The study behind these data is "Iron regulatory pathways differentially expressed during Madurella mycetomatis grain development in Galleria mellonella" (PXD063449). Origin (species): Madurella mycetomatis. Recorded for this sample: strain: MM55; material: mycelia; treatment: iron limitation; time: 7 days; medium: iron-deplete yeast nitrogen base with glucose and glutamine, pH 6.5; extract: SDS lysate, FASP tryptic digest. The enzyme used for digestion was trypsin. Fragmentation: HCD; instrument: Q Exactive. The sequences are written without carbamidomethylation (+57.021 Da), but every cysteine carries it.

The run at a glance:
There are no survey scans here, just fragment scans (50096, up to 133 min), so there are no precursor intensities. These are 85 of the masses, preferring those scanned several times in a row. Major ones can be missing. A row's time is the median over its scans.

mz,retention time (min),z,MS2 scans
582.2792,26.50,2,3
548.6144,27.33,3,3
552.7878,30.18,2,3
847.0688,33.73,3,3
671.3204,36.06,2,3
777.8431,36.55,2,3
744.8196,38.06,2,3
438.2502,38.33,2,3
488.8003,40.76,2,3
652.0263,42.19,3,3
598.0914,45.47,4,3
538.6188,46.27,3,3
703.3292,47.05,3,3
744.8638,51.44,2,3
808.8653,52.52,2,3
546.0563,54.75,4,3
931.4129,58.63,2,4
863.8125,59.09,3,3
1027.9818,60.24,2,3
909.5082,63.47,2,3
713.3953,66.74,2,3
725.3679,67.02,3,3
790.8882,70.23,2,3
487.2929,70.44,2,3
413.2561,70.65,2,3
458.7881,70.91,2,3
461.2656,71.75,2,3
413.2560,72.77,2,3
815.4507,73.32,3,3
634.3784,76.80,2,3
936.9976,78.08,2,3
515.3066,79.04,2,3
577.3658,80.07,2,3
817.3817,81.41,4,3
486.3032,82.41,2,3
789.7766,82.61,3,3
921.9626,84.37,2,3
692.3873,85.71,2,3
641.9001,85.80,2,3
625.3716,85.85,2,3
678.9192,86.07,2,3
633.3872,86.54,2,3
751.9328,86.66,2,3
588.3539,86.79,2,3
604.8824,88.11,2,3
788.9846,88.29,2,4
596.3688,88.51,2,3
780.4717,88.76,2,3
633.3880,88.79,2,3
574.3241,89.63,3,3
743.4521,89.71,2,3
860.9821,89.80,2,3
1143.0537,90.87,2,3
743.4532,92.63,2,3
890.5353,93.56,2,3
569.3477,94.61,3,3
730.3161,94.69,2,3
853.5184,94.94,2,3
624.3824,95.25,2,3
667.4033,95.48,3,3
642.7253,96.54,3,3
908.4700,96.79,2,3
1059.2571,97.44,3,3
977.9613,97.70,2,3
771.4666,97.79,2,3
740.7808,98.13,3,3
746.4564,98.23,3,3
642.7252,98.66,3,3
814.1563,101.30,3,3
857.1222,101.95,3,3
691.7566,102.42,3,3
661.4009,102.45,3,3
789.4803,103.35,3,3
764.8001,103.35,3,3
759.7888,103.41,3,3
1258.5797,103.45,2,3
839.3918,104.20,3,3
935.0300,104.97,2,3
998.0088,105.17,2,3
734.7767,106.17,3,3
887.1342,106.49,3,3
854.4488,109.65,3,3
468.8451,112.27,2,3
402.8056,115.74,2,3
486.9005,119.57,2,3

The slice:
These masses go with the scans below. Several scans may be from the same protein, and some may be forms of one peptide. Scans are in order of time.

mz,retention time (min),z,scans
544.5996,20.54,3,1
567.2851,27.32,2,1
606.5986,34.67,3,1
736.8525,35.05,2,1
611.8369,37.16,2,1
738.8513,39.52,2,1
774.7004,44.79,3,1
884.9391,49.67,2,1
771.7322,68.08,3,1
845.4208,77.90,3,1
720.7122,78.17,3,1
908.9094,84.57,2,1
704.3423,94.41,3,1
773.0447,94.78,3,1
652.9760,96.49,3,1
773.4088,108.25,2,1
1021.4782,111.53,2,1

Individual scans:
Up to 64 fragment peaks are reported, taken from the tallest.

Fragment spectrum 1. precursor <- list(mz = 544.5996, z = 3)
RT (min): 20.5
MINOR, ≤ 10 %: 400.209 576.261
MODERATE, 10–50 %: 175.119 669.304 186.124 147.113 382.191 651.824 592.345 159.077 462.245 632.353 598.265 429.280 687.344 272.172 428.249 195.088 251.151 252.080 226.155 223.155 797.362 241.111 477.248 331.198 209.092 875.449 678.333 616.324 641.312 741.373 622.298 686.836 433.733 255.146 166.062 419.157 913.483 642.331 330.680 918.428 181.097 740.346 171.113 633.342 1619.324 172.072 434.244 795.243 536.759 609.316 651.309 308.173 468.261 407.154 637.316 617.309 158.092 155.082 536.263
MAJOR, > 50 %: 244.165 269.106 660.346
Peaks accounted for:
- y1+ +K, 147.11
- y2+ +P, 244.17
- y4+ +GK, 429.28
- y5+ +Y, 592.35
- b2+ +MH, 269.11
- b3+ +I, 382.19
- b5+ +TD, 598.27
- b6+ +A, 669.30
- b7+ +A, 740.35
- b8+ +G, 797.36
- y2-H2O+, 226.16
- a2+, 241.11
- internal NEY, 407.15
Ranked matches:
* MHITDAAGNEYGKPK (0.99)
Source protein: Endoplasmic reticulum vesicle protein 25 (MMYC01_202977, A0A175WDE3)

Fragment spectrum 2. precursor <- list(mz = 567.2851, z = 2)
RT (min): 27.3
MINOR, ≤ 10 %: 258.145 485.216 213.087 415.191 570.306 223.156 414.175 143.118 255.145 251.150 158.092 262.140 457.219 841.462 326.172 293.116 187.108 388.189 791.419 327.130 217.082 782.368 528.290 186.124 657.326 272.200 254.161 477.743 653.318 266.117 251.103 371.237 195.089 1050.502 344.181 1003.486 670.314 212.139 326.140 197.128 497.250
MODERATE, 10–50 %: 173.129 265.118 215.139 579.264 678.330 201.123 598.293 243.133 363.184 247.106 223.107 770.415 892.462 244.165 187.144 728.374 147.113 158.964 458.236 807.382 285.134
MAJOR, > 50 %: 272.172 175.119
Peaks accounted for:
- y1+ +K, 147.11
- y2+ +P, 244.17
- y4+ +FH, 528.29
- y5+ +E, 657.33
- y6+ +A, 728.37
- y7+ +L, 841.46
- b2+ +EY, 293.12
- b3-H2O+, 388.19
- a2+, 265.12
Ranked matches:
* EYLAEFHPK (0.90)
Source protein: Protein SCO1, mitochondrial (MMYC01_203983, A0A175W6S0)

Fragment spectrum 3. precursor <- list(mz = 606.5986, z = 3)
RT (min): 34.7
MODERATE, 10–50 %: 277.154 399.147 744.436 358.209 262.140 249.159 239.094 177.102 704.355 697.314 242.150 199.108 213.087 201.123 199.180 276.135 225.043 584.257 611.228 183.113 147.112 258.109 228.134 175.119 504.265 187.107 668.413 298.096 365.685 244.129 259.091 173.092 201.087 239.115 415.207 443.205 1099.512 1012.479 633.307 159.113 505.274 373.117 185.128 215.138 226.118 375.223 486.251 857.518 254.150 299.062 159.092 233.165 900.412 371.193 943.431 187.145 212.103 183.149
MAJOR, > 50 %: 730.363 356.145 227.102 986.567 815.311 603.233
Peaks accounted for:
- y1+ +K, 147.11
- y2+ +D, 262.14
- y3+ +L, 375.22
- y4+ +E, 504.27
- y5+ +E, 633.31
- y6+ +P, 730.36
- y6++, 365.69
- b4+, 443.21
- b5+ +C, 603.23
- b7+ +PD, 815.31
- y2-H2O+, 244.13
- y4-H2O+, 486.25
- a2+, 177.10
- a4+, 415.21
- internal PEE, 356.15
- internal CPD, 373.12
- internal PEELD, 584.26
Ranked matches:
* GFTHCPDICPEELDK (0.99)
Source protein: Protein SCO1, mitochondrial (MMYC01_203983, A0A175W6S0)

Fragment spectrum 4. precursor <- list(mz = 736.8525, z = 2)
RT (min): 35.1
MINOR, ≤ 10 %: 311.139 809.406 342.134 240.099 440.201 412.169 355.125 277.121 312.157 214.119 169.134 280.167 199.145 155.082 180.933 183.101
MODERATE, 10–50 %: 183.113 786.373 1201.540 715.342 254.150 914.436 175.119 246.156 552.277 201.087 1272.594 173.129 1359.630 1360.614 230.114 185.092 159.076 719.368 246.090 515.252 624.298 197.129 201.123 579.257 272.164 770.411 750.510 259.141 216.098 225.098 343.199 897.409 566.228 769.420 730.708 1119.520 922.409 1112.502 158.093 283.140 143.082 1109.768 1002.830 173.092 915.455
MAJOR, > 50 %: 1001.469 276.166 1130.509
Peaks accounted for:
- y1+ +R, 175.12
- y2+ +T, 276.17
- y4+ +FE, 552.28
- y5+ +Y, 715.34
- y6+ +A, 786.37
- y7+ +Q, 914.44
- y8+ +S, 1001.47
- y9+ +E, 1130.51
- y10+ +A, 1201.54
- y11+ +A, 1272.59
- y12+ +S, 1359.63
- b2+ +IS, 201.12
- b3+ +A, 272.16
- b4+ +A, 343.20
- y1-NH3+, 158.09
- y2-NH3+, 259.14
- y7-NH3+, 897.41
- y9-H2O+, 1112.50
- b2-H2O+, 183.11
- b3-H2O+, 254.15
- a2+, 173.13
- internal AA, 143.08
- internal SA, 159.08
- internal AE-CO, 173.09
- internal AE, 201.09
- internal SQ, 216.10
- internal SAA, 230.11
- internal FE, 277.12
- internal YF, 311.14
Ranked matches:
* ISAAESQAYFETR (0.99)
Source protein: pyridoxal 5'-phosphate synthase (MMYC01_204826, A0A175W6P2)

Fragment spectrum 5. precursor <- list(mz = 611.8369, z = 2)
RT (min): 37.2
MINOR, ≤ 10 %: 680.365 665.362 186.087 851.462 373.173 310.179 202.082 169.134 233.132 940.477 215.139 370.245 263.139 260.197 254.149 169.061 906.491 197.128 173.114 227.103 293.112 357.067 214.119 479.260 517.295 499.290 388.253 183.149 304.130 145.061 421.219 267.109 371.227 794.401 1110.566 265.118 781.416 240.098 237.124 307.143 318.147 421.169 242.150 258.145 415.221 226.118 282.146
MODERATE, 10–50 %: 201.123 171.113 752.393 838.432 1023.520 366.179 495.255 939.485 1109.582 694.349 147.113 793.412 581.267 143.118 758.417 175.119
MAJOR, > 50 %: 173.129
Peaks accounted for:
- y1+ +K, 147.11
- y2+ +I, 260.20
- y3+ +Q, 388.25
- y4+ +E, 517.30
- y5+ +Y, 680.37
- y6+ +T, 781.42
- y7+ +G, 838.43
- y8+ +T, 939.49
- y10+ +GL, 1109.58
- b2+ +IG, 171.11
- y3-H2O+, 370.25
- y3-NH3+, 371.23
- y4-H2O+, 499.29
- a2+, 143.12
- internal YEQ, 421.17
Ranked matches:
* IGLTGTYEQIK (0.99)
Source protein: Protein SCO1, mitochondrial (MMYC01_203983, A0A175W6S0)

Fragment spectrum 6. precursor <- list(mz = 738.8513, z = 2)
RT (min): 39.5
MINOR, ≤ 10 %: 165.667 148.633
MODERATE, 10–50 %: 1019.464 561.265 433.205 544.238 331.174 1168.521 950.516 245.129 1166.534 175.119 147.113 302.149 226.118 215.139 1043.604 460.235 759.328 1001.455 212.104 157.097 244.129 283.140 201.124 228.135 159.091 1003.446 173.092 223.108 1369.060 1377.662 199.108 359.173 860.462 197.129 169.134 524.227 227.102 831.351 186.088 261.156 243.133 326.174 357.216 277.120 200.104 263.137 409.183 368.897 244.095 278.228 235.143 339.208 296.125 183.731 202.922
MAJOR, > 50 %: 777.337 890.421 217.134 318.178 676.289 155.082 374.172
Peaks accounted for:
- y1+ +K, 147.11
- y2+ +N, 261.16
- y3+ +G, 318.18
- y4+ +D, 433.21
- y5+ +Q, 561.27
- y6+ +D, 676.29
- y7+ +T, 777.34
- y8+ +L, 890.42
- y9+ +E, 1019.46
- y10+ +F, 1166.53
- b2+ +VG, 157.10
- y2-NH3+, 244.13
- y5-NH3+, 544.24
- y7-H2O+, 759.33
- y9-H2O+, 1001.46
- internal GGP, 212.10
- internal GPF, 302.15
- internal GGPF, 359.17
- internal PFE, 374.17
Ranked matches:
* VGGPFELTDQDGNK (0.99)
Source protein: Protein SCO1, mitochondrial (MMYC01_203983, A0A175W6S0)

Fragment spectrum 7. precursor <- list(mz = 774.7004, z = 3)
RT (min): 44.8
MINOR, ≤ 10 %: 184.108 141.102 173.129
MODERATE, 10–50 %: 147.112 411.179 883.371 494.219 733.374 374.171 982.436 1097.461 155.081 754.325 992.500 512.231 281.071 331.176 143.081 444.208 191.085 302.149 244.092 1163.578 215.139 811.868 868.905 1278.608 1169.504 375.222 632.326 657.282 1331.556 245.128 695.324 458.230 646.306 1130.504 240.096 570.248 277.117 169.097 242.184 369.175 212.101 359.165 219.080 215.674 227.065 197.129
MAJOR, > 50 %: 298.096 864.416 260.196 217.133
Compared with scan 6, the neutral mass is about 845.39 Da heavier. Shared peaks include that scan's y1+. Shifted by that mass: scan 6's y3+ to 1163.58 (y10+ here), y4+ to 1278.61 (y11+ here).
Peaks accounted for:
- y1+ +K, 147.11
- y2+ +L, 260.20
- y3+ +D, 375.22
- y5+ +EQ, 632.33
- y6+ +T, 733.37
- y7+ +M, 864.42
- y8+ +K, 992.50
- y10+ +GN, 1163.58
- y11+ +D, 1278.61
- y14++ +TDQ, 811.87
- y12-NH3++, 695.32
- internal GGP, 212.10
- internal GPF, 302.15
- internal PFE, 374.17
Ranked matches:
* VGGPFELTDQDGNKMTEQDLK (0.99)
Source protein: Protein SCO1, mitochondrial (MMYC01_203983, A0A175W6S0)

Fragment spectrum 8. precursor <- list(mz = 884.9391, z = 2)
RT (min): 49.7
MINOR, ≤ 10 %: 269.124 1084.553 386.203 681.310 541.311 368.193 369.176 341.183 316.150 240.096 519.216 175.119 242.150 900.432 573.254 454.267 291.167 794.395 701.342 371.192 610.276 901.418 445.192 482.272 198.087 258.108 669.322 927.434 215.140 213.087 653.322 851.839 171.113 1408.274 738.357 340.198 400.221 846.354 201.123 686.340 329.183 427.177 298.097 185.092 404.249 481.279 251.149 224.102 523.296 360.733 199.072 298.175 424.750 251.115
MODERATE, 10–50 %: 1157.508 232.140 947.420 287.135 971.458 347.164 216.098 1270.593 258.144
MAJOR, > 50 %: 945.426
Peaks accounted for:
- y1+ +R, 175.12
- y2+ +G, 232.14
- y3+ +D, 347.16
- y5+ +GD, 519.22
- y9+, 945.43
- y11+ +PD, 1157.51
- y12+ +L, 1270.59
- b2+ +QS, 216.10
- b3+ +A, 287.14
- b4+ +V, 386.20
- b2-H2O+, 198.09
- b2-NH3+, 199.07
- b3-H2O+, 269.12
- b4-H2O+, 368.19
- b4-NH3+, 369.18
- b5-H2O+, 481.28
- internal AV, 171.11
- internal PD-CO, 185.09
- internal TV, 201.12
- internal PD, 213.09
- internal SAV, 258.14
- internal PTV, 298.18
Ranked matches:
* QSAVLLPDPTVEGDDGR (0.99)
Source protein: pyridoxal 5'-phosphate synthase (MMYC01_204826, A0A175W6P2)

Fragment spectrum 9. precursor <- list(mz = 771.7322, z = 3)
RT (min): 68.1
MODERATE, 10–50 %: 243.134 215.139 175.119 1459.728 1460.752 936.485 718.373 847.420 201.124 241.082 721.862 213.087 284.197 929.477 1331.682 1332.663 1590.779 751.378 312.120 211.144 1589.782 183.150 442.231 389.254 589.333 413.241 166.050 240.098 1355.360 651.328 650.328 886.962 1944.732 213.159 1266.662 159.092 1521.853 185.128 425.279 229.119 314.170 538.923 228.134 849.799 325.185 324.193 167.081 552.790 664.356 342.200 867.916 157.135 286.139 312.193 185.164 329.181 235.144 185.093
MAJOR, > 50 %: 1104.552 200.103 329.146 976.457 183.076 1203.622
Peaks accounted for:
- y1+ +R, 175.12
- y3+ +LT, 389.25
- y5+ +AE, 589.33
- y6+ +E, 718.37
- y7+ +E, 847.42
- y8+ +E, 976.46
- y9+ +K, 1104.55
- y9++, 552.79
- y10+ +V, 1203.62
- y11+ +Q, 1331.68
- y12+ +Q, 1459.73
- y15++ +ALE, 886.96
- y16++ +V, 936.49
- b2+ +AQ, 200.10
- b3+ +E, 329.15
- b4+ +I, 442.23
- y12-NH3++, 721.86
- b2-NH3+, 183.08
- b3-NH3+, 312.12
- internal AL-CO, 157.14
- internal AL, 185.13
- internal IV-CO, 185.16
- internal IV, 213.16
- internal LT, 215.14
- internal QV, 228.13
- internal EI, 243.13
- internal IVA, 284.20
- internal ALE, 314.17
- internal EIV-H2O, 324.19
- internal EIV, 342.20
- internal EIVA, 413.24
Ranked matches:
* AQEIVALEQQVKEEEAELTR (0.99)
Source protein: Structural maintenance of chromosomes protein (MMYC01_203835, A0A175WAJ9)

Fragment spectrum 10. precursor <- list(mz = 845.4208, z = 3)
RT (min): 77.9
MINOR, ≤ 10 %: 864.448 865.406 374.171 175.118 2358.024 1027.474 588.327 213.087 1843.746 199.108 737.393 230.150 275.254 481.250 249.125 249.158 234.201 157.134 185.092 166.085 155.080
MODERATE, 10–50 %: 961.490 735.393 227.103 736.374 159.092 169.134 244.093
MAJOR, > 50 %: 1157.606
Peaks accounted for:
- y1+ +R, 175.12
- y5+, 588.33
- y6+ +F, 735.39
- y7+ +E, 864.45
- y8+ +P, 961.49
- y8++, 481.25
- y10+ +PV, 1157.61
- b7+, 865.41
- b2-H2O+, 213.09
- internal PE-CO, 199.11
- internal PE, 227.10
- internal TK, 230.15
- internal DQ, 244.09
- internal PEF, 374.17
- immonium W, 159.09
Ranked matches:
* ETETKFEGVDQIPVPEFWGGLR (0.90)
Source protein: pyridoxal 5'-phosphate synthase (MMYC01_204826, A0A175W6P2)

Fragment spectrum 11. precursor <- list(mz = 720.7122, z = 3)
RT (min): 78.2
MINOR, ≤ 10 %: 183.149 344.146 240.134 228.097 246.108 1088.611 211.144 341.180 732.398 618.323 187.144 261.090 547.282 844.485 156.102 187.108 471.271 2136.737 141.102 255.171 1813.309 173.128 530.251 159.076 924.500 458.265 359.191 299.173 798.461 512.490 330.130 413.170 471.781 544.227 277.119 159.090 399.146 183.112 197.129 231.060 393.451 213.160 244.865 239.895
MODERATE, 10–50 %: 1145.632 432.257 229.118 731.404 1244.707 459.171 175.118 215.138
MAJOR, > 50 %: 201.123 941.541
Peaks accounted for: none
Ranked matches: no reliable match

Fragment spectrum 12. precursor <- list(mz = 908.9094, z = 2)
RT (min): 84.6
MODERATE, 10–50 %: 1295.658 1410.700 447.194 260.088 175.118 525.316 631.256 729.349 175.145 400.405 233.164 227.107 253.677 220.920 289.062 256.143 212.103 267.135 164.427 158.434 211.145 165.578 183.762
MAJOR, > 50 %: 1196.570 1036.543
Peaks accounted for:
- y1+ +R, 175.12
- y9+, 1036.54
- y10+ +C, 1196.57
- y11+ +V, 1295.66
- b3+ +DGS, 260.09
Ranked matches:
* DGSFDVCFENILTGSR (0.90)
Source protein: Endoplasmic reticulum vesicle protein 25 (MMYC01_202977, A0A175WDE3)

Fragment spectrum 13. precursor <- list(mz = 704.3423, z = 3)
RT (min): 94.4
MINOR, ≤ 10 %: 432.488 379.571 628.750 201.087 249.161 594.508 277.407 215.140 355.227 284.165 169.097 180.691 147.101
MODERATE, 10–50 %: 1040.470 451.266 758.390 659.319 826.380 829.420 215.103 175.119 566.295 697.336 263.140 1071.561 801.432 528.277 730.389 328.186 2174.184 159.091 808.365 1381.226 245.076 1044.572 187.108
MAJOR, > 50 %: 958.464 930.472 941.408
Peaks accounted for:
- y1+ +R, 175.12
- y3+ +YL, 451.27
- y4+ +D, 566.30
- y5+ +M, 697.34
- y6+ +E, 826.38
- y7+ +D, 941.41
- y8+ +V, 1040.47
- b4+, 528.28
- b5+ +M, 659.32
- b6+ +V, 758.39
- b7+ +A, 829.42
- b8+ +E, 958.46
- b9+ +I, 1071.56
- y6-H2O+, 808.37
- a6+, 730.39
- a7+, 801.43
- a8+, 930.47
- internal VD-CO, 187.11
- internal AE, 201.09
- internal VD, 215.10
- internal DE, 245.08
- internal IVD, 328.19
Ranked matches:
* RIEEMVAEIVDEMDYLR (0.99)
Source protein: Endoplasmic reticulum vesicle protein 25 (MMYC01_202977, A0A175WDE3)

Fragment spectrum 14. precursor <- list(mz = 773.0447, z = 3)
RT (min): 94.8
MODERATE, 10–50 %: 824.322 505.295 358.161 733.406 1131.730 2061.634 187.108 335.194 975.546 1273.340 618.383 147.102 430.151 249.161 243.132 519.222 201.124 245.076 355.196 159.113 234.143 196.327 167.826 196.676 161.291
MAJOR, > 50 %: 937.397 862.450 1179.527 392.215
Peaks accounted for:
- y2+ +SK, 234.14
- y3+ +T, 335.19
- y4+ +G, 392.22
- y5+ +I, 505.30
- y6+ +I, 618.38
- y7+ +D, 733.41
- y8+ +E, 862.45
- y9+ +L, 975.55
- b8+, 824.32
- b9+ +L, 937.40
- b11+ +LE, 1179.53
- internal LE, 243.13
- internal ED, 245.08
- internal LED, 358.16
Ranked matches:
* AANEHEDGLLEYLEDIIGTSK (0.99)
Source protein: Structural maintenance of chromosomes protein (MMYC01_203835, A0A175WAJ9)

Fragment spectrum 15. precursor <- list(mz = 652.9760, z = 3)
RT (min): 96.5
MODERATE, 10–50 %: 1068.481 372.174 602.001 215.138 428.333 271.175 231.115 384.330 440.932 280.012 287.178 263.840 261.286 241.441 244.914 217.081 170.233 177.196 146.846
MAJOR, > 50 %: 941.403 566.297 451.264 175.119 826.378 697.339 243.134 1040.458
Peaks accounted for:
- y1+ +R, 175.12
- y3+ +YL, 451.26
- y4+ +D, 566.30
- y5+ +M, 697.34
- y6+ +E, 826.38
- y7+ +D, 941.40
- y8+ +V, 1040.46
- b2+ +IE, 243.13
- b3+ +E, 372.17
- y2-NH3+, 271.18
- a2+, 215.14
- internal MV, 231.12
Ranked matches:
* IEEMVAEIVDEMDYLR as its M+2 isotope (0.99)
Source protein: Endoplasmic reticulum vesicle protein 25 (MMYC01_202977, A0A175WDE3)

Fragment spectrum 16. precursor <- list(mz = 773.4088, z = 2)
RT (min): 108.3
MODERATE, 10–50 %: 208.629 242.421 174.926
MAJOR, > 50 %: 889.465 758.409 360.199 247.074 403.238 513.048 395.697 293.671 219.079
Peaks accounted for:
- y3+ +GQR, 360.20
- y7+, 758.41
- y8+ +M, 889.47
- b2+ +DM, 247.07
- a2+, 219.08
Ranked matches:
* DMLVVVMAIVDGQR (0.90)
Source protein: Endoplasmic reticulum vesicle protein 25 (MMYC01_202977, A0A175WDE3)

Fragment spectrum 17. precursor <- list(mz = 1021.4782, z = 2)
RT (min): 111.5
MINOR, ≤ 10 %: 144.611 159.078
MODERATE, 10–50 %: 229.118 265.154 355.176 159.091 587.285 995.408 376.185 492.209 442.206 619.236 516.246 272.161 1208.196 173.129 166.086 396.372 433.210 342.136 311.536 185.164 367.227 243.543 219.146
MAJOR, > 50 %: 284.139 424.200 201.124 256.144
Peaks accounted for:
- y1+ +F, 166.09
- y2+ +V, 265.15
- b2+ +DL, 229.12
- b3+ +F, 376.19
- b4+ +G, 433.21
- b5-H2O+, 516.25
- b6-H2O+, 587.29
- a2+, 201.12
- internal ASL, 272.16
- internal PWA, 355.18
- internal PWAS, 442.21
- immonium W, 159.09
Ranked matches:
* DLFGTADGSSTGNPWASLVF (0.90)
Source protein: pyridoxal 5'-phosphate synthase (MMYC01_204826, A0A175W6P2)

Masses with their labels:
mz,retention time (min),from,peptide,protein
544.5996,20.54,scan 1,MHITDAAGNEYGKPK,Endoplasmic reticulum vesicle protein 25 (A0A175WDE3)
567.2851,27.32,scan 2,EYLAEFHPK,"Protein SCO1, mitochondrial (A0A175W6S0)"
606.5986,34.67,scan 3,GFTHCPDICPEELDK,"Protein SCO1, mitochondrial (A0A175W6S0)"
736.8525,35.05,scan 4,ISAAESQAYFETR,pyridoxal 5'-phosphate synthase (A0A175W6P2)
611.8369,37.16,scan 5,IGLTGTYEQIK,"Protein SCO1, mitochondrial (A0A175W6S0)"
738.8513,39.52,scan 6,VGGPFELTDQDGNK,"Protein SCO1, mitochondrial (A0A175W6S0)"
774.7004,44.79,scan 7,VGGPFELTDQDGNKMTEQDLK,"Protein SCO1, mitochondrial (A0A175W6S0)"
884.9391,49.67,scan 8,QSAVLLPDPTVEGDDGR,pyridoxal 5'-phosphate synthase (A0A175W6P2)
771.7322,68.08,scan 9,AQEIVALEQQVKEEEAELTR,Structural maintenance of chromosomes protein (A0A175WAJ9)
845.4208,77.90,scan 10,ETETKFEGVDQIPVPEFWGGLR,pyridoxal 5'-phosphate synthase (A0A175W6P2)
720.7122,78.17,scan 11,no label,-
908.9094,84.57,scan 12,DGSFDVCFENILTGSR,Endoplasmic reticulum vesicle protein 25 (A0A175WDE3)
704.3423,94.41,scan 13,RIEEMVAEIVDEMDYLR,Endoplasmic reticulum vesicle protein 25 (A0A175WDE3)
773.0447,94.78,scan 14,AANEHEDGLLEYLEDIIGTSK,Structural maintenance of chromosomes protein (A0A175WAJ9)
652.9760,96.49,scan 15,IEEMVAEIVDEMDYLR as its M+2 isotope,Endoplasmic reticulum vesicle protein 25 (A0A175WDE3)
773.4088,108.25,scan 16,DMLVVVMAIVDGQR,Endoplasmic reticulum vesicle protein 25 (A0A175WDE3)
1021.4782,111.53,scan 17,DLFGTADGSSTGNPWASLVF,pyridoxal 5'-phosphate synthase (A0A175W6P2)

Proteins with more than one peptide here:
- Scans 1, 12, 13, 15 and 16: 5 peptides of Endoplasmic reticulum vesicle protein 25 (MMYC01_202977, A0A175WDE3). These scans cover residues 50-63, 71-85, 100-115 and 155-171 of its 220 residues.
- Scans 2, 3, 5, 6 and 7: 5 peptides of Protein SCO1, mitochondrial (MMYC01_203983, A0A175W6S0). These scans cover residues 119-139, 148-162, 197-205 and 207-217 of its 287 residues.
- Scans 4, 8, 10 and 17: 4 peptides of pyridoxal 5'-phosphate synthase (MMYC01_204826, A0A175W6P2). These scans cover residues 119-138, 156-168, 181-197 and 206-227 of its 268 residues.
- Scans 9 and 14: 2 peptides of Structural maintenance of chromosomes protein (MMYC01_203835, A0A175WAJ9). These scans cover residues 396-416 and 597-616 of its 1513 residues.